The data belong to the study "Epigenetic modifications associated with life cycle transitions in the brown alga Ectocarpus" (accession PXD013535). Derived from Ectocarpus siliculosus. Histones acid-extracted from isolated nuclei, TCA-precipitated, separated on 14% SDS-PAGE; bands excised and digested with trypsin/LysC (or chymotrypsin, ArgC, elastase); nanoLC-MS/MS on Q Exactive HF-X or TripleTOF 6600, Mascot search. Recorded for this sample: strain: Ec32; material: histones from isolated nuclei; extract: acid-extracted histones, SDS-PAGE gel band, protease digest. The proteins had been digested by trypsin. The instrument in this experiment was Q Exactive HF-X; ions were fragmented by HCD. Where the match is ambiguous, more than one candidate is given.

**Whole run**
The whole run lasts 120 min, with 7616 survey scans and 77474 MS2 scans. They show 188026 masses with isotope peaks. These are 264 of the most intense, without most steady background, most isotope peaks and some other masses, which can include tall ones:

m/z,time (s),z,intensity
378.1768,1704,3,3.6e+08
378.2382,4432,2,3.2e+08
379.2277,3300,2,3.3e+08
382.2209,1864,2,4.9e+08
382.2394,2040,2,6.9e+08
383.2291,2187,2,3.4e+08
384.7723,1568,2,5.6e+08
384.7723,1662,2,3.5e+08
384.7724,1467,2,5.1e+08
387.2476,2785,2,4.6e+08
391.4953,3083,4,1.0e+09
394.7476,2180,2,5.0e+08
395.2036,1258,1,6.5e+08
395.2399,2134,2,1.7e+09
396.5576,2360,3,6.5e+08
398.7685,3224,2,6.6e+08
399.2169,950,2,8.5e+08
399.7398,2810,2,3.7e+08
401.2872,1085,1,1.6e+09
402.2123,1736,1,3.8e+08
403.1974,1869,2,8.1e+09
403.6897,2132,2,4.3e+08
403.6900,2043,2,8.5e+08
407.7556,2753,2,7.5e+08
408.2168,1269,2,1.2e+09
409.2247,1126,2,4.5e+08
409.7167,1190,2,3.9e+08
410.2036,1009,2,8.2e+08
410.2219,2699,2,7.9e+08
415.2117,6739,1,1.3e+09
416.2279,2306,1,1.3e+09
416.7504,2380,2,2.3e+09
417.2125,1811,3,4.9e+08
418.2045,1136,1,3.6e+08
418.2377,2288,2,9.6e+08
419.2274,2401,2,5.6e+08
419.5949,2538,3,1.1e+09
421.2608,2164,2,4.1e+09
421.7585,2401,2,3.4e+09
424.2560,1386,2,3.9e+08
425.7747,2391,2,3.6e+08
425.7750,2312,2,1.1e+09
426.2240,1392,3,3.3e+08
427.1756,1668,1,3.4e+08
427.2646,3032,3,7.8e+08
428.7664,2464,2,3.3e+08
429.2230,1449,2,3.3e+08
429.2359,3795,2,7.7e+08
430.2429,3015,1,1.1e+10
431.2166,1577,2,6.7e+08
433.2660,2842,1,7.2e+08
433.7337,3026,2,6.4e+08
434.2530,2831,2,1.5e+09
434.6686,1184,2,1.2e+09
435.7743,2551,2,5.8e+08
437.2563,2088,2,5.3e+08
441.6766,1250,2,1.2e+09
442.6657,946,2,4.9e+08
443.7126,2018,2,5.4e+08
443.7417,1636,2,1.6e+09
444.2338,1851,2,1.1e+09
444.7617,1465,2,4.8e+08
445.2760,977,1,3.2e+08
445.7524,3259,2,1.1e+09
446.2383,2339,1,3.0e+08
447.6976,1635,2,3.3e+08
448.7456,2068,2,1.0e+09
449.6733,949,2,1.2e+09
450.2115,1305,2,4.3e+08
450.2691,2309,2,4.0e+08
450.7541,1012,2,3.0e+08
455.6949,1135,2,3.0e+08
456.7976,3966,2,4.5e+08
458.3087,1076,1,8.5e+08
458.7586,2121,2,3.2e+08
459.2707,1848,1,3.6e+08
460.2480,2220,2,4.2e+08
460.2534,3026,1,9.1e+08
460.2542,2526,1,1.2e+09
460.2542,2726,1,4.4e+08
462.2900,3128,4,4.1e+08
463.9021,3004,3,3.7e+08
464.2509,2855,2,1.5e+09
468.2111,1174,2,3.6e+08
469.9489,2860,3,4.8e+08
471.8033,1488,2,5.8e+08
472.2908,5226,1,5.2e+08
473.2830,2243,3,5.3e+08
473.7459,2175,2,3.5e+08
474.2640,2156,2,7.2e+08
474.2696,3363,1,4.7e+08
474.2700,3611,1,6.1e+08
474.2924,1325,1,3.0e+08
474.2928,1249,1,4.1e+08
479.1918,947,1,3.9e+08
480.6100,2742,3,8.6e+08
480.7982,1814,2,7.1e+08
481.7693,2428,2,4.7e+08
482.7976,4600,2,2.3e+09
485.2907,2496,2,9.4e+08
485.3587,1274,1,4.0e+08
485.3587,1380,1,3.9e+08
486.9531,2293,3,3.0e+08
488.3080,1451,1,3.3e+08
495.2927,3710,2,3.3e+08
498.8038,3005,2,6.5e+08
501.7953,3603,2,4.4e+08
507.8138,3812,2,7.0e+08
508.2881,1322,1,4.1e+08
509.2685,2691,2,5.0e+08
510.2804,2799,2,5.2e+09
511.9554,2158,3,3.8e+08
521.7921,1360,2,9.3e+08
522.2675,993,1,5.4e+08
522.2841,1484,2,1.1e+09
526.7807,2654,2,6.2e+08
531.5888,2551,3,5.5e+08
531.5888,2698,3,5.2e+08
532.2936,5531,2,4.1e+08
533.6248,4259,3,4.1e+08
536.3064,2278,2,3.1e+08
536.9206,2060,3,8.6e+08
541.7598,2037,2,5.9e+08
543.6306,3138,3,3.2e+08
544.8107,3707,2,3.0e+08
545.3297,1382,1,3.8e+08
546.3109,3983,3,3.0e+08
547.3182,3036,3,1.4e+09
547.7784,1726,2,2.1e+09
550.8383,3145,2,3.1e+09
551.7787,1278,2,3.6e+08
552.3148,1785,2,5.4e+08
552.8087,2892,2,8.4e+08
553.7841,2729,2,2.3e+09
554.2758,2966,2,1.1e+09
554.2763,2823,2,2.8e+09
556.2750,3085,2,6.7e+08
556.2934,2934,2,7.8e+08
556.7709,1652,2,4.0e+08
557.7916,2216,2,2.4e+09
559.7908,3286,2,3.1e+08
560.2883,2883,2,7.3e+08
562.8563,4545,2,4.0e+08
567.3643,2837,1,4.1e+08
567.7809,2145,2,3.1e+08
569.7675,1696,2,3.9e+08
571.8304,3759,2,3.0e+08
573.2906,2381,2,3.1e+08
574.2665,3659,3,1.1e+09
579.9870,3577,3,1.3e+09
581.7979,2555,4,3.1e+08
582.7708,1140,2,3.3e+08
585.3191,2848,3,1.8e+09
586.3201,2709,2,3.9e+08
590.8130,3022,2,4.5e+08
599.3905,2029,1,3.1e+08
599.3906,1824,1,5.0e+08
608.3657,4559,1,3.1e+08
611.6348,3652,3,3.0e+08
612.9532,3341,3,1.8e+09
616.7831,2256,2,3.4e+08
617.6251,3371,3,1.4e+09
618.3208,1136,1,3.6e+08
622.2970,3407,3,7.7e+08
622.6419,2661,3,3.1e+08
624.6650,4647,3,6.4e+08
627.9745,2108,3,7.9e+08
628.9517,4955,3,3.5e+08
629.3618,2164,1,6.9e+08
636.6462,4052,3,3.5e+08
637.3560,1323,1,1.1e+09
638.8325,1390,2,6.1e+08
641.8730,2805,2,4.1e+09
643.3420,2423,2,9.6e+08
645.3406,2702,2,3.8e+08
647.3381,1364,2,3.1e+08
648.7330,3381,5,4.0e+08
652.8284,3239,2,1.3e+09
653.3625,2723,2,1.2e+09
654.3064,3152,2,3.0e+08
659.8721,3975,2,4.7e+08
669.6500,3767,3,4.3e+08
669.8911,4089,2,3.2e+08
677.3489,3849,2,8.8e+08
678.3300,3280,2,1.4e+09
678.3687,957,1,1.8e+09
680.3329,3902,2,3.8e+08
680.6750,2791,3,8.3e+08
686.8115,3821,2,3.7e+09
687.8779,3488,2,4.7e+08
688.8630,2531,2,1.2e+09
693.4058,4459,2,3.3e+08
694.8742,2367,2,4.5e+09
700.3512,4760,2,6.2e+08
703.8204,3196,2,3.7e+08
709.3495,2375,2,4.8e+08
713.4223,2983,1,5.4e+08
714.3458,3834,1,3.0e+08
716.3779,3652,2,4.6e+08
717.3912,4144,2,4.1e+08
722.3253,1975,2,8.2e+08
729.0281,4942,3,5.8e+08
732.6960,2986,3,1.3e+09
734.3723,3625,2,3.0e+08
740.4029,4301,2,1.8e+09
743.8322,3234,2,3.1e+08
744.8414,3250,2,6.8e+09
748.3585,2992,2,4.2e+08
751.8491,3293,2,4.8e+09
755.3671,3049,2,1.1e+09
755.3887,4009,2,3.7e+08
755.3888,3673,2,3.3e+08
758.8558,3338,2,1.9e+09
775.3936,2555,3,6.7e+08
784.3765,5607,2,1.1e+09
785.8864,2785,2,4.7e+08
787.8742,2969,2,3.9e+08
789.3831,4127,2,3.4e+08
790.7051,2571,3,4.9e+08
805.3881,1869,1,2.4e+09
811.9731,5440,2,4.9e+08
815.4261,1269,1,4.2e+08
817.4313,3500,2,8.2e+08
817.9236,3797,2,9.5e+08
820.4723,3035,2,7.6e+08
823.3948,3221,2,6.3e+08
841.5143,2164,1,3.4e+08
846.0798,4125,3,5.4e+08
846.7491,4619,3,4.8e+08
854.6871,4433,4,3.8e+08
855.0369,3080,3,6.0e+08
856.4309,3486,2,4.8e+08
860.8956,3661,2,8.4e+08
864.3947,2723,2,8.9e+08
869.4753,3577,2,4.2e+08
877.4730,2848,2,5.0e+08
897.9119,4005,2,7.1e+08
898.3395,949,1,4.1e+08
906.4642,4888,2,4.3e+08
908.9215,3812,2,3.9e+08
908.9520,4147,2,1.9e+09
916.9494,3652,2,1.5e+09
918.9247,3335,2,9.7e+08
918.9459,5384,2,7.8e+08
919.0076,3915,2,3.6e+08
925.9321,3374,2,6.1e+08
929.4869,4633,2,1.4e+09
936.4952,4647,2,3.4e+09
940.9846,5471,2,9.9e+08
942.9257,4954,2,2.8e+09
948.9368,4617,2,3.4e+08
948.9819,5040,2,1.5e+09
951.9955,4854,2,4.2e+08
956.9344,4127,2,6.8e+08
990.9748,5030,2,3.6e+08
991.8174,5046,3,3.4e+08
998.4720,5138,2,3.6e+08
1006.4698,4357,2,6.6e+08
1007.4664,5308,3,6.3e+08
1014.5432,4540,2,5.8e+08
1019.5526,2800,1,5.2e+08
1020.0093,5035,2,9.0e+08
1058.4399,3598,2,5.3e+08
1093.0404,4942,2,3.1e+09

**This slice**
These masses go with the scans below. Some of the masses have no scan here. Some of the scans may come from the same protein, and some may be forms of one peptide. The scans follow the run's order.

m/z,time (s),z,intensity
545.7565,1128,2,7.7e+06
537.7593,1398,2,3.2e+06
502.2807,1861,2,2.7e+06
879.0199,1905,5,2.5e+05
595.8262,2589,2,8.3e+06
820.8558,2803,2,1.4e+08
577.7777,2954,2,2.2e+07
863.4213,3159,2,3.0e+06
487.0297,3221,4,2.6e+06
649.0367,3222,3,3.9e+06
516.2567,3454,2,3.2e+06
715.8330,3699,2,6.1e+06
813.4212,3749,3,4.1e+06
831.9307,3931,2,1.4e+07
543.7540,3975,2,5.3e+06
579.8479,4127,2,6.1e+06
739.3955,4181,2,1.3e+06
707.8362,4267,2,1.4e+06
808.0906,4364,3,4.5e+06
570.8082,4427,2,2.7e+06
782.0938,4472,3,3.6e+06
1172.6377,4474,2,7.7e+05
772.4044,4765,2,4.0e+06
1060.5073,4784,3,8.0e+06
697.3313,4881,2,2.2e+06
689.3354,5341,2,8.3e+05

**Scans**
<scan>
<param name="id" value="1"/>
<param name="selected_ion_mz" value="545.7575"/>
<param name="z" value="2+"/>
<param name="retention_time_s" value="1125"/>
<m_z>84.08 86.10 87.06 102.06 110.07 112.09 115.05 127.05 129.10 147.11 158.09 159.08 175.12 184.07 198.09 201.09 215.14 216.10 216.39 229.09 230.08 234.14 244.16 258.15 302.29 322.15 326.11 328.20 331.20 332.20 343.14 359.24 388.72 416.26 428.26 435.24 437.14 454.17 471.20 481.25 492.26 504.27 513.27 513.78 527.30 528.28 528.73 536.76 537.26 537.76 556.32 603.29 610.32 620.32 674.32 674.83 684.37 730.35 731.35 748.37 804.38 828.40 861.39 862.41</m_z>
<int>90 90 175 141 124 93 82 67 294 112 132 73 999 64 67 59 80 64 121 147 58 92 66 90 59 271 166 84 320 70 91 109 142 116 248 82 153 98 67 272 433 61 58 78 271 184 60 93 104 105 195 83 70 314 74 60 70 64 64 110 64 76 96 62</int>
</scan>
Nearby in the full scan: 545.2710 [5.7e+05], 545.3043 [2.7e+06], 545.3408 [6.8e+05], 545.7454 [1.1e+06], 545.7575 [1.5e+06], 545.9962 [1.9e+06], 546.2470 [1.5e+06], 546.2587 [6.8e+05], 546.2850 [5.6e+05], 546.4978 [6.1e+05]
Fragment annotation: 86.10: Imm-L/I | 87.06: a2 | 112.09: Imm-R-NH3 | 115.05: b2 | 158.09: y1-NH3 | 175.12: y1 | 229.09: b3 | 258.15: y2-CH4SO | 322.15: y2 | 326.11: b4-NH3 | 343.14: b4 | 428.26: y4-CH4SO | 435.24: y3 | 454.17: b5-NH3 | 471.20: b5 | 492.26: y4 | 556.32: y5-CH4SO | 603.29: y5-NH3 | 620.32: y5 | 731.35: y6-NH3 | 748.37: y6 | 862.41: y7
Assignment: GGNNQQGIM(ox)R
Conf.: secure
Protein: Protein transport protein Sec61 subunit beta (Esi_0064_0104, D8LRD4)

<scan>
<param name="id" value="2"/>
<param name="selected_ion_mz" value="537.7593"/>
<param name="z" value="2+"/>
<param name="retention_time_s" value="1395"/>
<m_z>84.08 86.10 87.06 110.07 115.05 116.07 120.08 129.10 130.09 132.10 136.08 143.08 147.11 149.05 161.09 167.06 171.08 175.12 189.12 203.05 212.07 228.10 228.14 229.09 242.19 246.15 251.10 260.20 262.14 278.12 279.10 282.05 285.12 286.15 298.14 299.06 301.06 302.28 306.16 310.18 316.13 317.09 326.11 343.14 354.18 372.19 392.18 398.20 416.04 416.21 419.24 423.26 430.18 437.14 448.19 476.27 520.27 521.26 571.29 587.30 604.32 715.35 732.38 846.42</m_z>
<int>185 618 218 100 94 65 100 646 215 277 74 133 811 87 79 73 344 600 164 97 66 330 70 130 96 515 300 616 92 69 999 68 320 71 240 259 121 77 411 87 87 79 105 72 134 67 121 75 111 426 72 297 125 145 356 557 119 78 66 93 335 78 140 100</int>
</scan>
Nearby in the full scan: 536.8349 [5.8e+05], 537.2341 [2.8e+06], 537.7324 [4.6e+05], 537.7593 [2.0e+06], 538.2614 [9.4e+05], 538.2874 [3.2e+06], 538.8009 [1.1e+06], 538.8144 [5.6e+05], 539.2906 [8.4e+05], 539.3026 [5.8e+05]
Relative to scan 1, the neutral mass is about 16.00 Da lighter. Recurring here: scan 1's b2, b3, b4 and y1. Moved by the same mass: that scan's y2 to 306.16, y3 to 419.24, y4 to 476.27, y5 to 604.32, y6 to 732.38.
Fragment annotation: 86.10: Imm-L/I | 87.06: a2 | 115.05: b2 | 175.12: y1 | 212.07: b3-NH3 | 229.09: b3 | 306.16: y2 | 326.11: b4-NH3 | 343.14: b4 | 419.24: y3 | 476.27: y4 | 587.30: y5-NH3 | 604.32: y5 | 715.35: y6-NH3 | 732.38: y6 | 846.42: y7
Assignment: GGNNQQGIMR
Conf.: secure
Protein: Protein transport protein Sec61 subunit beta (Esi_0064_0104, D8LRD4)

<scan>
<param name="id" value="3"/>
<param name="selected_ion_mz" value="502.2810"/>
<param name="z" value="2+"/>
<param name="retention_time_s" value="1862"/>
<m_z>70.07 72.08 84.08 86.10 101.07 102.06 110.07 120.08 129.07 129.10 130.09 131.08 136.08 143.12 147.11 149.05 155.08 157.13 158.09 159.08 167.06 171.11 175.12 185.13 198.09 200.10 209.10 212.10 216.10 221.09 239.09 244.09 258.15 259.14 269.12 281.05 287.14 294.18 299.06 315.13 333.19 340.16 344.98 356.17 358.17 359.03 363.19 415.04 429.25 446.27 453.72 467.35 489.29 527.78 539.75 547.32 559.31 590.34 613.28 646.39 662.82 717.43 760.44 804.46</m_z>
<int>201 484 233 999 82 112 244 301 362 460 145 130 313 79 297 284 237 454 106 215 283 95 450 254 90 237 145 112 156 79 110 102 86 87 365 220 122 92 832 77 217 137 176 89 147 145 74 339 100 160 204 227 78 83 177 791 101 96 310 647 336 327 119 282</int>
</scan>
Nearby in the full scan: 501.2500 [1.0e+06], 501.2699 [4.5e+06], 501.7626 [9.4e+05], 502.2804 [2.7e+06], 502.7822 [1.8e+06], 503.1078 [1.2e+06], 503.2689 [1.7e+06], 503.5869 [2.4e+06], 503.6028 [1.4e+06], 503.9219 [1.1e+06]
Fragment annotation: 72.08: Imm-V | 86.10: Imm-L/I | 101.07: a2 | 129.07: b2 | 158.09: y1-NH3 | 175.12: y1 | 198.09: int(GAS-H2O) | 200.10: b3 | 216.10: int(GAS) | 258.15: int(SAV) | 259.14: a4 | 269.12: b4-H2O | 287.14: b4 | 333.19: y3 | 340.16: b5-H2O | 358.17: b5 | 429.25: y4-NH3 | 446.27: y4 | 547.32: y5 | 646.39: y6 | 717.43: y7 | 804.46: y8
Assignment: AGASAVTISAR
Conf.: secure
Protein: Ketoreductase domain-containing protein (Esi_0082_0084, D8LTE4)

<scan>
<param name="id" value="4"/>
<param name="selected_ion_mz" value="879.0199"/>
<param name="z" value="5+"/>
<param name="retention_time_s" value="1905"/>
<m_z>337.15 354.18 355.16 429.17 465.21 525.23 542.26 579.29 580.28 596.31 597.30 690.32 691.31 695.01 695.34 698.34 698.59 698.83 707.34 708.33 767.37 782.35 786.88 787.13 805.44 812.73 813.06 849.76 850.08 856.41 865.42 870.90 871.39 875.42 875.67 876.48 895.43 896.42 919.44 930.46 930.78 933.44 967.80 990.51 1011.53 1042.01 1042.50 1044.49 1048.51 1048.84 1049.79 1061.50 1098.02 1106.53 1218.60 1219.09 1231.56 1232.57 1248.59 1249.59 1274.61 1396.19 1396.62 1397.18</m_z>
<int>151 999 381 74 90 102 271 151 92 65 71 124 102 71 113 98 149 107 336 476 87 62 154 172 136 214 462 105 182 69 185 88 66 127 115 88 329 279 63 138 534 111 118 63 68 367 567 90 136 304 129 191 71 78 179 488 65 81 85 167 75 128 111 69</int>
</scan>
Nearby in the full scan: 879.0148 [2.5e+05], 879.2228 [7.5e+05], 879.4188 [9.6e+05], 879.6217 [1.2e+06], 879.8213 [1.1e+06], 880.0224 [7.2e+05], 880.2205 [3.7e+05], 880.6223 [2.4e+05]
Fragment annotation: nothing assigned
Assignment: none found

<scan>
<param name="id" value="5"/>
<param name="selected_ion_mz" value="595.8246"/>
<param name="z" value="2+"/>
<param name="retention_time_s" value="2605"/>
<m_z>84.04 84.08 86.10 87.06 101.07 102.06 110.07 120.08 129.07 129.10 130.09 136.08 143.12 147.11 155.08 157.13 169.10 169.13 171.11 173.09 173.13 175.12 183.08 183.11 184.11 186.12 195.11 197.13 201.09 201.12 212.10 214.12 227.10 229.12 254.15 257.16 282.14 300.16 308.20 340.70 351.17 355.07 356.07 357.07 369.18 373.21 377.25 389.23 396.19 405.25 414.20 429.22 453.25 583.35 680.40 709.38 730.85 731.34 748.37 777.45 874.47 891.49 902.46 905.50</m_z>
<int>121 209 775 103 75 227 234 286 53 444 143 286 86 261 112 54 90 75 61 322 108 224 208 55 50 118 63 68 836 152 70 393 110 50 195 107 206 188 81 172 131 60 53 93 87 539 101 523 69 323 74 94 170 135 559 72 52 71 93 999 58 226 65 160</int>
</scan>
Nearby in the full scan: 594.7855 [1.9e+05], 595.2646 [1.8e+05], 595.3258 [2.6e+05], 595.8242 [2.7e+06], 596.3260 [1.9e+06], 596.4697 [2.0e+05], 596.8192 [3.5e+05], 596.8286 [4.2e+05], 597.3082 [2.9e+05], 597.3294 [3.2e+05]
Fragment annotation: 84.04: Imm-E-H2O | 84.08: Imm-K-NH3 | 86.10: Imm-L/I | 87.06: Imm-N | 102.06: a1 | 129.10: y1-H2O | 130.09: y1-NH3 | 143.12: int(AV-CO) | 147.11: y1 | 171.11: int(AV) | 173.09: a2 | 183.08: b2-H2O | 184.11: int(NP-CO) | 186.12: int(VN-CO) | 195.11: int(PP) | 201.09: b2 | 212.10: int(NP) | 214.12: int(VN) | 227.10: int(PE) | 282.14: b3-H2O | 300.16: b3 | 308.20: int(PPI) | 340.70: y6^2 | 373.21: y3 | 389.23: y7^2 | 396.19: b4-H2O | 405.25: int(PPPI) | 414.20: b4 | 583.35: y5 | 680.40: y6 | 777.45: y7 | 874.47: y8-NH3 | 891.49: y8
Assignment: EAVNPPPIPEK
Conf.: secure
Protein: SH3 domain-containing protein (Esi_0058_0097, D7G4U8)

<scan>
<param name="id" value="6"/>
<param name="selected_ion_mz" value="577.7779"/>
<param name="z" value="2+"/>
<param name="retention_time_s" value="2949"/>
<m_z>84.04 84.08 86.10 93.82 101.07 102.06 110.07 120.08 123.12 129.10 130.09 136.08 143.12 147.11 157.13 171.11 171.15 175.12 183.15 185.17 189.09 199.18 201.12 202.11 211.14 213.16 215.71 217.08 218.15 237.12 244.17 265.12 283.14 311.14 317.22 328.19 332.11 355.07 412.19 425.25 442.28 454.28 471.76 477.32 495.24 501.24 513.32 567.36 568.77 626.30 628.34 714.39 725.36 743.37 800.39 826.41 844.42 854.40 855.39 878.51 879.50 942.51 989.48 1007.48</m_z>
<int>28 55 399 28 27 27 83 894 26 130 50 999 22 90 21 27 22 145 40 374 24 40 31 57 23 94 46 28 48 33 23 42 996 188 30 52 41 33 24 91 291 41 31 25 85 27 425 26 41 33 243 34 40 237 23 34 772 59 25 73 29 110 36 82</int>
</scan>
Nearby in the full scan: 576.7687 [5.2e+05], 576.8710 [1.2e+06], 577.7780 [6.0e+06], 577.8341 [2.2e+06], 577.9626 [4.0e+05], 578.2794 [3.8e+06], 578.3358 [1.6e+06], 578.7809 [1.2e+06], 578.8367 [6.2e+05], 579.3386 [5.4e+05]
Fragment annotation: 86.10: Imm-L/I | 120.08: Imm-F | 136.08: Imm-Y | 143.12: int(GL-CO) | 171.11: int(GL) | 175.12: y1 | 189.09: int(TD-CO) | 217.08: int(TD) | 265.12: int(YT) | 283.14: a2 | 311.14: b2 | 332.11: int(TDD) | 412.19: b3 | 425.25: y4-NH3 | 442.28: y4 | 495.24: y9-H2O^2 | 513.32: y5 | 568.77: p-H2O^2 | 628.34: y6 | 725.36: y7-H2O | 743.37: y7 | 826.41: y8-H2O | 844.42: y8 | 989.48: y9-H2O | 1007.48: y9
Assignment: FYTDDAPGLR
Conf.: secure
Protein: Protein transport protein Sec61 subunit beta (Esi_0064_0104, D8LRD4)
Apparently also in the isolation window: LVDLM(ox)LHVAK, 2+, precursor 577.83. Ions: 147.11: y1 | 213.16: b2 | 218.15: y2 | 317.22: y3 | 328.19: b3 | 454.28: y4 | 567.36: y5 | 714.39: y6 | 942.51: y8

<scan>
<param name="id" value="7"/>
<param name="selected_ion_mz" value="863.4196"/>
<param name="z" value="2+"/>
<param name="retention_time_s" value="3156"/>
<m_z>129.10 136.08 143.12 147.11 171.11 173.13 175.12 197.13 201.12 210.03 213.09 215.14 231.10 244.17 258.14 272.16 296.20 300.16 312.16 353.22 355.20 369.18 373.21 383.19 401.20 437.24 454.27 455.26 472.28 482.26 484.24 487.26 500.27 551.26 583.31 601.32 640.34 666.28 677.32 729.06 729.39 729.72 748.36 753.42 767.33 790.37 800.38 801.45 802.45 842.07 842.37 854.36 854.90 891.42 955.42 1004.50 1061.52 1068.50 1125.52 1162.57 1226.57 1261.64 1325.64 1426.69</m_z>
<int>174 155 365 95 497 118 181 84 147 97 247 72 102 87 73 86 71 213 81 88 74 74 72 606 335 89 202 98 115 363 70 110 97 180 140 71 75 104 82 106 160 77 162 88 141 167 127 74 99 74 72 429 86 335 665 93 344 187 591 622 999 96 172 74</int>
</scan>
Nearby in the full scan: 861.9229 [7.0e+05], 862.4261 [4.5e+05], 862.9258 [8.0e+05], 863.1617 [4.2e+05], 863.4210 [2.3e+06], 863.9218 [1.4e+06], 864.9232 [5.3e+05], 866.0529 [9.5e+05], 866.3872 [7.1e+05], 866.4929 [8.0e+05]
Fragment annotation: 143.12: a2 | 171.11: b2 | 173.13: int(TV-CO) | 175.12: y1 | 197.13: int(LT-H2O) | 201.12: int(TV) | 213.09: int(ET-H2O) | 215.14: int(LT) | 231.10: int(ET) | 258.14: int(VTG) | 272.16: a3 | 300.16: b3 | 373.21: a4 | 383.19: b4-H2O | 401.20: b4 | 472.28: a5 | 482.26: b5-H2O | 487.26: y4-CH4SO | 500.27: b5 | 551.26: y4 | 583.31: b6-H2O | 601.32: b6 | 640.34: b7-H2O | 666.28: y5 | 753.42: b8-H2O | 767.33: y6 | 790.37: y7-CH4SO | 854.36: y7 | 854.90: p-NH3^2 | 891.42: y8-CH4SO | 955.42: y8 | 1004.50: y9-CH4SO | 1061.52: y10-CH4SO | 1068.50: y9 | 1125.52: y10 | 1162.57: y11-CH4SO | 1226.57: y11 | 1261.64: y12-CH4SO | 1325.64: y12 | 1426.69: y13
Assignment: GLETVTGLTSTDM(ox)QTR
Conf.: secure
Protein: Uncharacterized protein (Esi_0187_0050, D7FP88)

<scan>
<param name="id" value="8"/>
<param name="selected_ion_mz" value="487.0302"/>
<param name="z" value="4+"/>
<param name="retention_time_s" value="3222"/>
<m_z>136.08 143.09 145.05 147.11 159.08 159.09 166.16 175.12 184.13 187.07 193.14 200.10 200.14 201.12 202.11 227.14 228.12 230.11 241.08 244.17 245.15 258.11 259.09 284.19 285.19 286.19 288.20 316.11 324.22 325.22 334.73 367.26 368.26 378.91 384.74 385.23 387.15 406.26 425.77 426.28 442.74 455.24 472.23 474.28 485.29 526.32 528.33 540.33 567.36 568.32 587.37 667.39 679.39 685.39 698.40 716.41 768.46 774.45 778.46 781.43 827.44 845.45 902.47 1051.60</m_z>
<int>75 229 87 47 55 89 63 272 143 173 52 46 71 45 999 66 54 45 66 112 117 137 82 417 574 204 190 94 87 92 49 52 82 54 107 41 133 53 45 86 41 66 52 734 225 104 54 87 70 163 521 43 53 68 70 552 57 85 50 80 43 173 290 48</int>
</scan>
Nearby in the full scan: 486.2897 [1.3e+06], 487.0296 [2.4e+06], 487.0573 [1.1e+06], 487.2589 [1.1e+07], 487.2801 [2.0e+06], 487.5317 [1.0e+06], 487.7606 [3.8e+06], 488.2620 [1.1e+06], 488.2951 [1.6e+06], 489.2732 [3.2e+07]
Fragment annotation: 147.11: y1 | 227.14: y2-NH3 | 228.12: b5^2 | 244.17: y2 | 455.24: b5 | 540.33: a6 | 568.32: b6 | 667.39: b7 | 679.39: y7 | 778.46: y8 | 781.43: b8 | 1051.60: y11
Assignment: GRPGSIVNISSVVAHGGIPK
Conf.: probable
Protein: Ketoreductase domain-containing protein (Esi_0082_0084, D8LTE4)
Apparently also in the isolation window: AGEEIWLR, 2+, precursor 487.26. Ions: 175.12: y1 | 258.11: b3 | 288.20: y2 | 387.15: b4 | 474.28: y3 | 587.37: y4 | 716.41: y5 | 845.45: y6 | 902.47: y7

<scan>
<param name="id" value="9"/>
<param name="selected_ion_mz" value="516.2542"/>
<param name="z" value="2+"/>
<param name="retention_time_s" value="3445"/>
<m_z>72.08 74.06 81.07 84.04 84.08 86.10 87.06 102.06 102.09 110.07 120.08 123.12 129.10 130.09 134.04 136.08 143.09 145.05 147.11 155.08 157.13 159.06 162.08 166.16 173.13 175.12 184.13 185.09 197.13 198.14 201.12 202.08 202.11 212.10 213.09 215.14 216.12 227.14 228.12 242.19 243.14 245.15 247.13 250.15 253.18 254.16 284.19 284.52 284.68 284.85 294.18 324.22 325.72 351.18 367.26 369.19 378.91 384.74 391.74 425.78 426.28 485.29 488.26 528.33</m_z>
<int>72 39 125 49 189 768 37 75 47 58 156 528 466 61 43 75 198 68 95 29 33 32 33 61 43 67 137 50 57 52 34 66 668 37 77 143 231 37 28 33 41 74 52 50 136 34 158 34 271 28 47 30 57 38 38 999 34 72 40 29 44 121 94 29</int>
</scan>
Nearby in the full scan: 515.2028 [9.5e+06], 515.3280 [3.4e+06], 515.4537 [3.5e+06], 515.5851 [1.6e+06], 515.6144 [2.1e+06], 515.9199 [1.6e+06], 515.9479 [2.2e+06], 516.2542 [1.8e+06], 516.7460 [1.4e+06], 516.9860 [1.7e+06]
Fragment annotation: nothing assigned
Assignment: unassigned

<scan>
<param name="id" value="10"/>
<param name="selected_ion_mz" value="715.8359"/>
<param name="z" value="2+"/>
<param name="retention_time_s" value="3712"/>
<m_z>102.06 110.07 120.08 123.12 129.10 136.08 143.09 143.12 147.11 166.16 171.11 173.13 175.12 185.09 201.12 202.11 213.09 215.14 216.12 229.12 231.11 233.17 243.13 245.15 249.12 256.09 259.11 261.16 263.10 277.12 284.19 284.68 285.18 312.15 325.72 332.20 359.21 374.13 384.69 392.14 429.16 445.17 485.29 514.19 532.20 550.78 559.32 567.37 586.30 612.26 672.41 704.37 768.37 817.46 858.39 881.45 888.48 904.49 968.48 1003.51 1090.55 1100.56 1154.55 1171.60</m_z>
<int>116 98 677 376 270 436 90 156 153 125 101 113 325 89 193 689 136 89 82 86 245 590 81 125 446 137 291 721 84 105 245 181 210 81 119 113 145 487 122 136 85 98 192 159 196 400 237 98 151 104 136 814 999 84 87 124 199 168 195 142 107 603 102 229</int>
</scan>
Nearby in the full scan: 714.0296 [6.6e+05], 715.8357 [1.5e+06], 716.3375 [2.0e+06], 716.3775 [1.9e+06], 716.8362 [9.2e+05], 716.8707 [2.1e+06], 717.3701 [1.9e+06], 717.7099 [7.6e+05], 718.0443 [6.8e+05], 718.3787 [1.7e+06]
Fragment annotation: 102.06: a1 | 120.08: Imm-F | 136.08: Imm-Y | 175.12: y1 | 249.12: a2 | 259.11: b2-H2O | 277.12: b2 | 374.13: b3-H2O | 384.69: y6^2 | 392.14: b3 | 445.17: b4-H2O | 532.20: b5-H2O | 704.37: y6-CH4SO | 768.37: y6 | 881.45: y7 | 904.49: y8-CH4SO | 968.48: y8 | 1090.55: y10-CH4SO | 1154.55: y10
Assignment: EFDASIPYM(ox)VSR
Conf.: secure
Protein: Uncharacterized protein (Esi_0187_0050, D7FP88)
Apparently also in the isolation window: FLAPDSEITVSPR, 2+, precursor 716.38. Ions: 261.16: b2 | 332.20: b3 | 359.21: y3 | 559.32: y5 | 672.41: y6 | 888.48: y8 | 1003.51: y9 | 1100.56: y10 | 1171.60: y11

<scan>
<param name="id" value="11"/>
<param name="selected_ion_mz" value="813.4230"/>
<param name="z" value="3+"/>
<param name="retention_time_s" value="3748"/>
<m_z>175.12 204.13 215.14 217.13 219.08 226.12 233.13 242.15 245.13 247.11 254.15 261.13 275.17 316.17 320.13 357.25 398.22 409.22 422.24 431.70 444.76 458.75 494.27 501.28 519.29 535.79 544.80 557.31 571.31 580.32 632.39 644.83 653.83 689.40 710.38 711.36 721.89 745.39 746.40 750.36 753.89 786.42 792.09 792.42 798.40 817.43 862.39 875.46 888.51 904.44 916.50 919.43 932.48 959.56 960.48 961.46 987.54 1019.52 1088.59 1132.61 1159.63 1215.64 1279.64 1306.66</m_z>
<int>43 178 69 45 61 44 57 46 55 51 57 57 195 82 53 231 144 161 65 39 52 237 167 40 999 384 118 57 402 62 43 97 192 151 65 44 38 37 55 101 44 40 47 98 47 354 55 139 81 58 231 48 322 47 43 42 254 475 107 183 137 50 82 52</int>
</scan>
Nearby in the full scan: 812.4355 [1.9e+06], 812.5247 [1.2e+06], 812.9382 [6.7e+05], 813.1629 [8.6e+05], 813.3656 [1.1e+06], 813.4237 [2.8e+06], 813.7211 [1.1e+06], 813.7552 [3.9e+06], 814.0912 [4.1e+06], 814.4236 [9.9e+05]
Fragment annotation: 204.13: y2 | 217.13: int(PF-CO) | 219.08: int(AM(ox)) | 226.12: int(PGA) | 233.13: int(M(ox)L-CO) | 242.15: int(AVA) | 245.13: int(PF) | 261.13: int(M(ox)L) | 275.17: y3 | 316.17: int(PFA) | 320.13: int(TAM(ox)) | 398.22: b4 | 409.22: b9^2 | 422.24: y4 | 458.75: b10^2 | 494.27: b11^2 | 519.29: y5 | 535.79: b12-H2O^2 | 544.80: b12^2 | 571.31: b13-H2O^2 | 580.32: b13^2 | 644.83: b14-H2O^2 | 653.83: b14^2 | 689.40: y7 | 710.38: b15^2 | 746.40: b8 | 753.89: b16^2 | 792.09: p-CH4SO^3 | 792.42: p-CH4SO^3 M+1 | 817.43: b9 | 875.46: y9 | 888.51: a10 | 916.50: b10 | 932.48: y10 | 960.48: b21^2 | 987.54: b11 | 1019.52: y11 | 1088.59: b12 | 1132.61: y12 | 1159.63: b13 | 1215.64: y13-CH4SO | 1279.64: y13 | 1306.66: b14
Assignment: SGPRPPPGAVATAM(ox)LSGGEGLPFAGK
Conf.: secure
Protein: SH3 domain-containing protein (Esi_0058_0097, D7G4U8)

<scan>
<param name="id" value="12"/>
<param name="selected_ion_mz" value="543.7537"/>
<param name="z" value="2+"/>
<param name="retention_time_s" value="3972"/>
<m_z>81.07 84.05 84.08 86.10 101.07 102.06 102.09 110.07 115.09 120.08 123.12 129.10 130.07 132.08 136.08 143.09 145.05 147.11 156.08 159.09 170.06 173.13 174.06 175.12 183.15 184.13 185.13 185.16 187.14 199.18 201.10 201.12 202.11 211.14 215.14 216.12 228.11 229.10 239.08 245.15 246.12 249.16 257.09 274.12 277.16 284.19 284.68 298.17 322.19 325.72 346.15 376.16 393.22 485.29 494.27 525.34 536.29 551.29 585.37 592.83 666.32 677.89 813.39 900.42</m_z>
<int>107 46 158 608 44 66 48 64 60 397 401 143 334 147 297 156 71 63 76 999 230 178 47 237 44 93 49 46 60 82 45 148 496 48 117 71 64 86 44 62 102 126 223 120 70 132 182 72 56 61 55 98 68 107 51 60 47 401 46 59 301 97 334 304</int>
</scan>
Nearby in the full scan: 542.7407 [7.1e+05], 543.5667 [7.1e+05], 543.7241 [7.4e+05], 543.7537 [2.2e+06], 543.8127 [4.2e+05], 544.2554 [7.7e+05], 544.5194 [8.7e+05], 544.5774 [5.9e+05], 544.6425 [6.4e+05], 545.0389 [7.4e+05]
Fragment annotation: 120.08: Imm-F | 159.09: Imm-W | 175.12: y1 | 246.12: a2 | 274.12: b2 | 322.19: y2 | 393.22: y3 | 494.27: y4 | 551.29: y5 | 666.32: y6 | 813.39: y7 | 900.42: y8
Assignment: WSFDGTAFR
Conf.: secure
Protein: Uncharacterized protein (Esi_0187_0050, D7FP88)

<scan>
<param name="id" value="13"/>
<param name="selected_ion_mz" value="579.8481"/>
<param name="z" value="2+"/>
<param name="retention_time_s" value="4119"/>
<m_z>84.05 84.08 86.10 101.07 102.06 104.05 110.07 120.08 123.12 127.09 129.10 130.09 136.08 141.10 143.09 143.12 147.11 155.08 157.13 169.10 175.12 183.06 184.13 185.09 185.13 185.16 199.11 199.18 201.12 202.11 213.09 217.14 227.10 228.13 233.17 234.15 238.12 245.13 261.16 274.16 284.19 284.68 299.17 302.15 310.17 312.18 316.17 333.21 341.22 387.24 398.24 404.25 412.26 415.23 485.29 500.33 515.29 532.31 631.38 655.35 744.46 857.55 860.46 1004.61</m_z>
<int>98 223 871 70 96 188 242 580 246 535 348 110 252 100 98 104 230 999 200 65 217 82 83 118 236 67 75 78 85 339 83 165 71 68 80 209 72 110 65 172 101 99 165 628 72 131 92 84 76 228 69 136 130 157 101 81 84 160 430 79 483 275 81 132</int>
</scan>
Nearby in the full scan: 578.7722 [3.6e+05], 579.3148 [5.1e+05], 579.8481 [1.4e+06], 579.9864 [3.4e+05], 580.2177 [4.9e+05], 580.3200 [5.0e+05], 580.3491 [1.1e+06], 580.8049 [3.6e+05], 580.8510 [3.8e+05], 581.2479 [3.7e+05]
Fragment annotation: 84.05: Imm-Q-NH3 | 84.08: Imm-K-NH3 | 86.10: Imm-L/I | 101.07: Imm-Q | 120.08: Imm-F | 127.09: a2 | 129.10: y1-H2O | 130.09: y1-NH3 | 147.11: y1 | 155.08: b2 | 217.14: int(PF-CO) | 228.13: int(VQ) | 233.17: int(FL-CO) | 234.15: y2 | 245.13: int(PF) | 261.16: int(FL) | 274.16: a3 | 299.17: int(VQA) | 302.15: b3 | 333.21: y3 | 341.22: int(LVQ) | 387.24: a4 | 398.24: int(VQAV) | 404.25: y4 | 412.26: int(LVQA) | 415.23: b4 | 515.29: y5-NH3 | 532.31: y5 | 631.38: y6 | 744.46: y7 | 857.55: y8 | 1004.61: y9
Assignment: GPFLLVQAVSK
Conf.: secure
Protein: Ketoreductase domain-containing protein (Esi_0082_0084, D8LTE4)

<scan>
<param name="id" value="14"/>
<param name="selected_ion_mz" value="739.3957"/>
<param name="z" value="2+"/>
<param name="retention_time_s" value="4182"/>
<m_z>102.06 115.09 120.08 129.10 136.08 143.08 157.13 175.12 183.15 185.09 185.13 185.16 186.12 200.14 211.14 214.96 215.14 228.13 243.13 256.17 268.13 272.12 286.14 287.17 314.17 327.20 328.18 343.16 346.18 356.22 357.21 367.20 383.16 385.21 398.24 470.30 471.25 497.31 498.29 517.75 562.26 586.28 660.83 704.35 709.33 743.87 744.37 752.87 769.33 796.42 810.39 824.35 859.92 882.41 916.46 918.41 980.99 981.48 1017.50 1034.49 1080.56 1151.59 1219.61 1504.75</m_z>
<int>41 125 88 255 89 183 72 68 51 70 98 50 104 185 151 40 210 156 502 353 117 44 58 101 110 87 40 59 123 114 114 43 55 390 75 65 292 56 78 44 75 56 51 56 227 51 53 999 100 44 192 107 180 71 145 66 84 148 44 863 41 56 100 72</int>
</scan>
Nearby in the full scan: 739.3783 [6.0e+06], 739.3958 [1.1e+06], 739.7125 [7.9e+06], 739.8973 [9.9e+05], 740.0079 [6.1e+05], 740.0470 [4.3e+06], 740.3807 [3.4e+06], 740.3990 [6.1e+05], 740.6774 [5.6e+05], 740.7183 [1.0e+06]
Fragment annotation: nothing assigned
Assignment: none found
Part of the spectrum fits: AALEIVDPSTGKPIDFSEGGGR, 3+, precursor 739.38. Ions: 143.08: b2 | 175.12: y1 | 256.17: b3 | 346.18: y4 | 385.21: b4 | 498.29: b5 | 562.26: y6 | 709.33: y7 | 824.35: y8 | 1034.49: y10 | 1219.61: y12 | 1504.75: y15

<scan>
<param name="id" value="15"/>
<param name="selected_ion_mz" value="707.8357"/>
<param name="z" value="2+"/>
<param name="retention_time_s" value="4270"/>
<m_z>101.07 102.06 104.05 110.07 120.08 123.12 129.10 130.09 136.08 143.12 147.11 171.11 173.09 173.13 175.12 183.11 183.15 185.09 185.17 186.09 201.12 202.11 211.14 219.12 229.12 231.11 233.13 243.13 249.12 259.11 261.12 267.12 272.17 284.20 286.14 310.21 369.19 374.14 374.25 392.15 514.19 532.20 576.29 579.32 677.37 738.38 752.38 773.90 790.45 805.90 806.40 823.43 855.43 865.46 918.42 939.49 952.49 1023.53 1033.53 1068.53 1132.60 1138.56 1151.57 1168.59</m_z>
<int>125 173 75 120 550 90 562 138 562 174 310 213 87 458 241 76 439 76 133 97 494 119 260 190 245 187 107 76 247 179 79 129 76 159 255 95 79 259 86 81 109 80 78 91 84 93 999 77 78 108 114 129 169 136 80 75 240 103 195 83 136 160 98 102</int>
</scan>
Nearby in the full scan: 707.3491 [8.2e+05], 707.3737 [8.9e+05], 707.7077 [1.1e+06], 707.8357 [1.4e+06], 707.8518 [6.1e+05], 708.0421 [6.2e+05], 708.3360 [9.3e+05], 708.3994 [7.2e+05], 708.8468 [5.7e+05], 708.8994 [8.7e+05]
Relative to scan 10, the neutral mass is about 16.00 Da lighter. The peaks in common include scan 10's b3 and y1. Shifted by that mass: scan 10's y6 to 752.38, y7 to 865.46, y8 to 952.49, y10 to 1138.56.
Fragment annotation: 102.06: a1 | 104.05: Imm-M | 120.08: Imm-F | 136.08: Imm-Y | 175.12: y1 | 249.12: a2 | 259.11: b2-H2O | 374.14: b3-H2O | 392.15: b3 | 532.20: b5-H2O | 752.38: y6 | 865.46: y7 | 952.49: y8 | 1023.53: y9 | 1138.56: y10
Assignment: EFDASIPYMVSR
Conf.: secure
Protein: Uncharacterized protein (Esi_0187_0050, D7FP88)

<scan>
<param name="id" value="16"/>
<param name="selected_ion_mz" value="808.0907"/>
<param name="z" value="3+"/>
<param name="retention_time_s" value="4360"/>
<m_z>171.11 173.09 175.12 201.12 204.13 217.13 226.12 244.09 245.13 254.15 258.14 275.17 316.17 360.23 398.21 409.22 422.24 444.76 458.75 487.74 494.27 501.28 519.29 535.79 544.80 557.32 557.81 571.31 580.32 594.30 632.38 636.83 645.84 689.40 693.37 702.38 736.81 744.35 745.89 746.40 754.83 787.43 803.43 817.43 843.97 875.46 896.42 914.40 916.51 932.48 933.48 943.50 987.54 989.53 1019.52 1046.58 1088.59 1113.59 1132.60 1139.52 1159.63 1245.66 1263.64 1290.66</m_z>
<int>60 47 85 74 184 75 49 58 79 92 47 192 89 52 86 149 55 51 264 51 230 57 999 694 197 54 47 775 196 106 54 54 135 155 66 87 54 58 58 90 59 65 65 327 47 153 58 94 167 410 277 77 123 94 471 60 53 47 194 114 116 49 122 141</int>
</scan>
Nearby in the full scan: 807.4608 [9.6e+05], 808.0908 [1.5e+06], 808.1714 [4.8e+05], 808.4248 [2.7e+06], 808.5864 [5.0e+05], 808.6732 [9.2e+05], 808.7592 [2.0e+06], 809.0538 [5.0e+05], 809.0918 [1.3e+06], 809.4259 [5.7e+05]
Compared with scan 11, this peptide measures about 16.00 Da lighter. The peaks in common include that scan's y3, y4, y5, y7, y9, y10, y11 and y12. Moved by the same mass, divided by the ion's charge: that scan's b14 to 1290.66, b14^2 to 645.84, b15^2 to 702.38, b16^2 to 745.89, y13 to 1263.64.
Fragment annotation: 171.11: int(AV) | 173.09: int(AT) | 201.12: int(LS) | 204.13: y2 | 217.13: int(PF-CO) | 226.12: int(PGA) | 244.09: int(GGE) | 245.13: int(PF) | 258.14: y3-NH3 | 275.17: y3 | 316.17: int(AML) | 398.21: b4 | 409.22: b9^2 | 422.24: y4 | 458.75: b10^2 | 494.27: b11^2 | 519.29: y5 | 535.79: b12-H2O^2 | 544.80: b12^2 | 571.31: b13-H2O^2 | 580.32: b13^2 | 632.38: y6 | 636.83: b14-H2O^2 | 645.84: b14^2 | 689.40: y7 | 693.37: b15-H2O^2 | 702.38: b15^2 | 745.89: b16^2 | 746.40: b8 | 803.43: y17^2 | 817.43: b9 | 875.46: y9 | 916.51: b10 | 932.48: y10 | 987.54: b11 | 1019.52: y11 | 1088.59: b12 | 1132.60: y12 | 1159.63: b13 | 1263.64: y13 | 1290.66: b14
Assignment: SGPRPPPGAVATAMLSGGEGLPFAGK
Conf.: secure
Protein: SH3 domain-containing protein (Esi_0058_0097, D7G4U8)

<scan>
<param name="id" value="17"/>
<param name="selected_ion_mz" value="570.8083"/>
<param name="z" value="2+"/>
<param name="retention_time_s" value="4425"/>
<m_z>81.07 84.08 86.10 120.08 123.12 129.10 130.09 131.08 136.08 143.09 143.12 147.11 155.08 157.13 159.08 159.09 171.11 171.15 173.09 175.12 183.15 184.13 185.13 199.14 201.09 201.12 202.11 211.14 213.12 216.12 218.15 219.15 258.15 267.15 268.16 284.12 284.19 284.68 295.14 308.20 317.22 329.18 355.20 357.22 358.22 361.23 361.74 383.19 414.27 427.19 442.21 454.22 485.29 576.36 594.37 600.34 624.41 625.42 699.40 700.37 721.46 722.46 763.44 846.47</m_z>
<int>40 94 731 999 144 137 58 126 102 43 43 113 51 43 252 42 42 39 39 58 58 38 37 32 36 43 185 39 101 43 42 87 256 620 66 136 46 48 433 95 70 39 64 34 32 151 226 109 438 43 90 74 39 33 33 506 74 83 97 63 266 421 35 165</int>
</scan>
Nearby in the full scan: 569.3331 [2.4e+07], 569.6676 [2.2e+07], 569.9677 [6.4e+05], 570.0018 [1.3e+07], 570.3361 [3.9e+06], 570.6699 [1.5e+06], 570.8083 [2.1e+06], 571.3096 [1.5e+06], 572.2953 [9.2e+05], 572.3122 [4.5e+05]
Fragment annotation: 84.08: Imm-K-NH3 | 120.08: Imm-F | 129.10: y1-H2O | 130.09: y1-NH3 | 147.11: y1 | 201.12: y2-NH3 | 218.15: y2 | 267.15: a2 | 284.12: int(PAD) | 295.14: b2 | 317.22: y3 | 383.19: int(VPAD) | 442.21: b3 | 600.34: y6 | 699.40: y7 | 846.47: y8
Assignment: FFFVPADVAK
Conf.: secure
Protein: Ketoreductase domain-containing protein (Esi_0082_0084, D8LTE4)
Apparently also in the isolation window: SAVVATGGSAALPPIPGLK, 3+, precursor 569.33. Ions: 159.08: b2 | 258.15: b3 | 414.27: y4 | 624.41: y6 | 721.46: y7

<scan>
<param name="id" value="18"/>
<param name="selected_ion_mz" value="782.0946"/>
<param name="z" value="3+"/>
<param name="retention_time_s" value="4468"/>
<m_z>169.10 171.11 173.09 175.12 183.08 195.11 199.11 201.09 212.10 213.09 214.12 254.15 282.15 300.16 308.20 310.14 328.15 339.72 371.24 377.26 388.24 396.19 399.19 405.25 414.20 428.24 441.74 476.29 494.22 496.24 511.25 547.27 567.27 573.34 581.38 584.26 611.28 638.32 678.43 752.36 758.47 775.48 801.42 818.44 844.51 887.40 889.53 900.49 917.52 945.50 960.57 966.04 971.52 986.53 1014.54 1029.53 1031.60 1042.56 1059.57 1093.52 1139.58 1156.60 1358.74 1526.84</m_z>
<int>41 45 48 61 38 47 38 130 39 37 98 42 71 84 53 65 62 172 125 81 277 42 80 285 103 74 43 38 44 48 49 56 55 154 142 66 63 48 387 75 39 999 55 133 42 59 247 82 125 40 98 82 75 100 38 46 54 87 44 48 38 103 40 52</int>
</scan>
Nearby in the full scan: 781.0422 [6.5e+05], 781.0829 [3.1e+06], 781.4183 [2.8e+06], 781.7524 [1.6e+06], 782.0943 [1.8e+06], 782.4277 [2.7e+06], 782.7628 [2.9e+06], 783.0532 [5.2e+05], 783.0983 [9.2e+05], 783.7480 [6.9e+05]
Fragment annotation: 169.10: int(PA) | 171.11: int(AV) | 173.09: a2 | 175.12: y1 | 183.08: b2-H2O | 195.11: int(PP) | 199.11: int(PT) | 201.09: b2 | 212.10: int(NP) | 214.12: int(VN) | 282.15: b3-H2O | 300.16: b3 | 308.20: int(PPI) | 310.14: int(PTE-H2O) | 328.15: int(PTE) | 339.72: y6^2 | 371.24: y3 | 388.24: y7^2 | 396.19: b4-H2O | 399.19: int(APTE) | 405.25: int(PPPI) | 414.20: b4 | 476.29: int(PPIPA) | 494.22: b5-NH3 | 496.24: int(PAPTE) | 511.25: b5 | 573.34: int(PPPIPA) | 581.38: y5 | 584.26: int(PTEAAN) | 678.43: y6 | 775.48: y7 | 801.42: b8-NH3 | 818.44: b8 | 889.53: y8 | 917.52: y18^2 | 960.57: y9 | 966.04: y19^2 | 986.53: b10 | 1014.54: y20-NH3^2 | 1031.60: y10 | 1358.74: y13 | 1526.84: y15
Assignment: EAVNPPPIPAPTEAANPPPIPVR
Conf.: secure
Protein: SH3 domain-containing protein (Esi_0058_0097, D7G4U8)

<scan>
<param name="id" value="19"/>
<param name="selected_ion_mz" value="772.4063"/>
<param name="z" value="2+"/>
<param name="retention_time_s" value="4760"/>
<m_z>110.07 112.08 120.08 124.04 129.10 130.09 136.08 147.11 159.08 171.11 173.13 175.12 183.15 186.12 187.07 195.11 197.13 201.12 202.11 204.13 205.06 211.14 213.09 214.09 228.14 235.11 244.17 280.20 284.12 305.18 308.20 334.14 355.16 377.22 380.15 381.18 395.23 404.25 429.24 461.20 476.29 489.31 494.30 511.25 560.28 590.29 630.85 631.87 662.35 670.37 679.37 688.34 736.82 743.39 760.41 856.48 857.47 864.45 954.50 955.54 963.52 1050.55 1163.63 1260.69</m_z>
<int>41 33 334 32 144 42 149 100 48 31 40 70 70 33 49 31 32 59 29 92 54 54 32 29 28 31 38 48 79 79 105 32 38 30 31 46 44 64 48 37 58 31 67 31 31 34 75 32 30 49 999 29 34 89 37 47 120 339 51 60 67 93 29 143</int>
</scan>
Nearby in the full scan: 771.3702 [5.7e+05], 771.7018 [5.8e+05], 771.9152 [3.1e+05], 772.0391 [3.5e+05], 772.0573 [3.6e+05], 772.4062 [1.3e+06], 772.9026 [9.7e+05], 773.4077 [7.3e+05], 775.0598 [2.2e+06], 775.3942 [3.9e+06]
Fragment annotation: 120.08: Imm-F | 129.10: y1-H2O | 130.09: y1-NH3 | 147.11: y1 | 159.08: a2 | 173.13: int(LS-CO) | 183.15: int(PL-CO) | 186.12: y2-H2O | 187.07: b2 | 195.11: int(PP) | 197.13: int(VP) | 201.12: int(LS) | 204.13: y2 | 211.14: int(PL) | 284.12: b3 | 305.18: y3 | 308.20: int(PPL) | 381.18: b4 | 404.25: y4 | 461.20: int(PTFD) | 630.85: y12^2 | 662.35: b7-H2O | 670.37: y13-H2O^2 | 679.37: y13^2 | 864.45: y8 | 963.52: y9 | 1050.55: y10 | 1163.63: y11 | 1260.69: y12
Assignment: DAPPLSVPTFDVTGK
Conf.: secure
Protein: Ketoreductase domain-containing protein (Esi_0082_0084, D8LTE4)

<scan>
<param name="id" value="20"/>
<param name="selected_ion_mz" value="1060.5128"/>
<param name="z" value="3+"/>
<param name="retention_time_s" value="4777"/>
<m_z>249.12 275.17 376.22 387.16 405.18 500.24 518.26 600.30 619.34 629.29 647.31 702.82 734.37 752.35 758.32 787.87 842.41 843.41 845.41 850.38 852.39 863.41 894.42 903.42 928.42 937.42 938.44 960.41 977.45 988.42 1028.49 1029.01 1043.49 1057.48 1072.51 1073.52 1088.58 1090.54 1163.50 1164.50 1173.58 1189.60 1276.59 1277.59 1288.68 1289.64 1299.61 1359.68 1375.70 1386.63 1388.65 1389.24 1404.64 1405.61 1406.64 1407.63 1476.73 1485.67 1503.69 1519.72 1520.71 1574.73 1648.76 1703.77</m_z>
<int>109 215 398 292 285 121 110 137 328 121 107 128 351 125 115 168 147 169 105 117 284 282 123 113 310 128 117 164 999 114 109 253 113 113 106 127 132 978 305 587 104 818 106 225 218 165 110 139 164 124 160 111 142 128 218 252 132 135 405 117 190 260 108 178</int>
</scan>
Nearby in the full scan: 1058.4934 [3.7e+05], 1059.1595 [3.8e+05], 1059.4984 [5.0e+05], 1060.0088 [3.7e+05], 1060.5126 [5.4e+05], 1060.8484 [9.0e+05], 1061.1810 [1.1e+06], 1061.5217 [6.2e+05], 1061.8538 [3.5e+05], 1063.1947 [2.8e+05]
Fragment annotation: 249.12: a2 | 275.17: y3 | 376.22: y4 | 387.16: b3-H2O | 405.18: b3 | 500.24: b4-H2O | 518.26: b4 | 619.34: y7 | 629.29: b5-H2O | 647.31: b5 | 702.82: b11^2 | 734.37: y8 | 752.35: b12^2 | 787.87: b13^2 | 845.41: y9-H2O | 852.39: b14^2 | 863.41: y9 | 937.42: b16-H2O^2 | 977.45: y10 | 1090.54: y11 | 1189.60: y12 | 1288.68: y13 | 1375.70: y14 | 1404.64: b11 | 1503.69: b12 | 1574.73: b13 | 1703.77: b14
Assignment: EFQLEELEDRDVAETSVVLNEDGSVTAGK
Conf.: secure
Protein: Uncharacterized protein (Esi_0187_0050, D7FP88)
Apparently also in the isolation window: AAIESGALELPDADDDGVFGR, 2+, precursor 1059.50. Ions: 600.30: b7 | 1163.50: y11 | 1276.59: y12 | 1405.61: y13

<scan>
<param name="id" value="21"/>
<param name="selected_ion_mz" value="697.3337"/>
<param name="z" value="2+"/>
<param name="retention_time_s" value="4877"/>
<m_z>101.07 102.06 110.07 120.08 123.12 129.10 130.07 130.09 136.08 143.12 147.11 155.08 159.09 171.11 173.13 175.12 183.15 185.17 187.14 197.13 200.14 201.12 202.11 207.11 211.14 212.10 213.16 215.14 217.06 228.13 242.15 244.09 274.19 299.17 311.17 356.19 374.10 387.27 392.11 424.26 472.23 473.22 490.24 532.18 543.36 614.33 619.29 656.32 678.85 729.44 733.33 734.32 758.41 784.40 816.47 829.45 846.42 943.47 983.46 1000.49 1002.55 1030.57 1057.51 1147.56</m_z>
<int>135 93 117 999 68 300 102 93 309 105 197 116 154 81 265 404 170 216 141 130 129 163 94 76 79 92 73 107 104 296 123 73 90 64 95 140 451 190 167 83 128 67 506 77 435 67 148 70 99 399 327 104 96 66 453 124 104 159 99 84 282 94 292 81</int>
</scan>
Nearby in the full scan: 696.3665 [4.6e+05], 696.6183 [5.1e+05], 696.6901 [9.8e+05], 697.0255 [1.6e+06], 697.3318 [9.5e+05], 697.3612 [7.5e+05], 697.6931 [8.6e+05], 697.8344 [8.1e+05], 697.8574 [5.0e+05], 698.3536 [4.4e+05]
Fragment annotation: 102.06: a1 | 159.09: Imm-W | 175.12: y1 | 274.19: y2 | 374.10: b3-H2O | 387.27: y3 | 392.11: b3 | 543.36: y5 | 729.44: y6 | 816.47: y7 | 1002.55: y8
Assignment: EDM(ox)WSWGVLVR
Conf.: secure
Protein: SH3 domain-containing protein (Esi_0058_0097, D7G4U8)
Apparently also in the isolation window: GAINITLNSFGGPLNEPSMR, 3+, precursor 696.69. Ions: 242.15: b3 | 356.19: b4 | 490.24: y4 | 619.29: y5 | 733.33: y6 | 846.42: y7 | 943.47: y8 | 1000.49: y9 | 1057.51: y10

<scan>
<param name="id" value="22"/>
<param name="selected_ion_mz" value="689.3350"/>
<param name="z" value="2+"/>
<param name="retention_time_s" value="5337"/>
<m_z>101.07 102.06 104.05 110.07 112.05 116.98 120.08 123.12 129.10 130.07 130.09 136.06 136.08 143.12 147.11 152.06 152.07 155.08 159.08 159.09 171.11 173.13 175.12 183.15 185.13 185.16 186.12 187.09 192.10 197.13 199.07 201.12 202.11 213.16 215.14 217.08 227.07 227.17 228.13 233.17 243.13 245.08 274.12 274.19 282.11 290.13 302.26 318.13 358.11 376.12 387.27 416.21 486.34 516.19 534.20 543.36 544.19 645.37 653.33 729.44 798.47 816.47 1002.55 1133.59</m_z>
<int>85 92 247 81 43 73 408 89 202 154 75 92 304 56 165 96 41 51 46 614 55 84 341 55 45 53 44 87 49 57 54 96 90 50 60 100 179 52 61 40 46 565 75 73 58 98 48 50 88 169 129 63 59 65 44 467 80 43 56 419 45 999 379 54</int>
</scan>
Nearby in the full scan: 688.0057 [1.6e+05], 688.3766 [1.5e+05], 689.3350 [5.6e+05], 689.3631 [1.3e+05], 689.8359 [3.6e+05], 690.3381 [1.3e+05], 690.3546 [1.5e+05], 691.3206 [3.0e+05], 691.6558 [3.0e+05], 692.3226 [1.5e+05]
Against scan 21, the neutral mass is about 16.00 Da lighter. Shared peaks include scan 21's y1, y2, y3, y5, y6, y7 and y8. Moved by the same mass: scan 21's b3 to 376.12.
Fragment annotation: 102.06: a1 | 104.05: Imm-M | 159.09: Imm-W | 175.12: y1 | 185.16: int(VL-CO) | 213.16: int(VL) | 217.08: a2 | 227.07: b2-H2O | 245.08: b2 | 274.12: int(WS) | 274.19: y2 | 290.13: int(MW-CO) | 318.13: int(MW) | 358.11: b3-H2O | 376.12: b3 | 387.27: y3 | 486.34: y4 | 543.36: y5 | 544.19: b4-H2O | 729.44: y6 | 816.47: y7 | 1002.55: y8 | 1133.59: y9
Assignment: EDMWSWGVLVR
Conf.: secure
Protein: SH3 domain-containing protein (Esi_0058_0097, D7G4U8)

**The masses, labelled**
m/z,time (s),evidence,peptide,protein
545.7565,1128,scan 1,GGNNQQGIM(ox)R,Protein transport protein Sec61 subunit beta (D8LRD4)
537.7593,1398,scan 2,GGNNQQGIMR,Protein transport protein Sec61 subunit beta (D8LRD4)
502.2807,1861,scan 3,AGASAVTISAR,Ketoreductase domain-containing protein (D8LTE4)
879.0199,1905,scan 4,unassigned,-
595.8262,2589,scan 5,EAVNPPPIPEK,SH3 domain-containing protein (D7G4U8)
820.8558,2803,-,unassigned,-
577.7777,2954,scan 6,FYTDDAPGLR,Protein transport protein Sec61 subunit beta (D8LRD4)
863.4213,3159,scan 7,GLETVTGLTSTDM(ox)QTR,Uncharacterized protein (D7FP88)
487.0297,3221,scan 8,GRPGSIVNISSVVAHGGIPK,Ketoreductase domain-containing protein (D8LTE4)
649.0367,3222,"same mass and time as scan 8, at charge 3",GRPGSIVNISSVVAHGGIPK,Ketoreductase domain-containing protein (D8LTE4)
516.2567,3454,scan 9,unassigned,-
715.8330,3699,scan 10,EFDASIPYM(ox)VSR,Uncharacterized protein (D7FP88)
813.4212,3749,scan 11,SGPRPPPGAVATAM(ox)LSGGEGLPFAGK,SH3 domain-containing protein (D7G4U8)
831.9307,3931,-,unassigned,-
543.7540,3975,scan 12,WSFDGTAFR,Uncharacterized protein (D7FP88)
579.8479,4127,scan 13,GPFLLVQAVSK,Ketoreductase domain-containing protein (D8LTE4)
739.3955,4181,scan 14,unassigned,-
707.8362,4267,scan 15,EFDASIPYMVSR,Uncharacterized protein (D7FP88)
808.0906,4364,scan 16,SGPRPPPGAVATAMLSGGEGLPFAGK,SH3 domain-containing protein (D7G4U8)
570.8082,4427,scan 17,FFFVPADVAK,Ketoreductase domain-containing protein (D8LTE4)
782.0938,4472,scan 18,EAVNPPPIPAPTEAANPPPIPVR,SH3 domain-containing protein (D7G4U8)
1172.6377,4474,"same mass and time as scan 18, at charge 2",EAVNPPPIPAPTEAANPPPIPVR,SH3 domain-containing protein (D7G4U8)
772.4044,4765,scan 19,DAPPLSVPTFDVTGK,Ketoreductase domain-containing protein (D8LTE4)
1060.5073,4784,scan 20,EFQLEELEDRDVAETSVVLNEDGSVTAGK,Uncharacterized protein (D7FP88)
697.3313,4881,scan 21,EDM(ox)WSWGVLVR,SH3 domain-containing protein (D7G4U8)
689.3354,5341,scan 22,EDMWSWGVLVR,SH3 domain-containing protein (D7G4U8)

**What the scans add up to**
- Scans 1, 2 and 6: 2 peptides of Protein transport protein Sec61 subunit beta (Esi_0064_0104, D8LRD4). These scans cover residues 21-40 of its 68 residues.
- Scans 3, 8, 13, 17 and 19: 5 peptides of Ketoreductase domain-containing protein (Esi_0082_0084, D8LTE4). These scans cover residues 21-35, 57-67, 88-97, 148-158 and 164-183 of its 289 residues.
- Scans 5, 11, 16, 18, 21 and 22: 4 peptides of SH3 domain-containing protein (Esi_0058_0097, D7G4U8). These scans cover residues 11-21, 35-83 and 140-150 of its 384 residues.
- Scans 7, 10, 12, 15 and 20: 4 peptides of Uncharacterized protein (Esi_0187_0050, D7FP88). These scans cover residues 80-124, 137-145 and 151-162 of its 219 residues.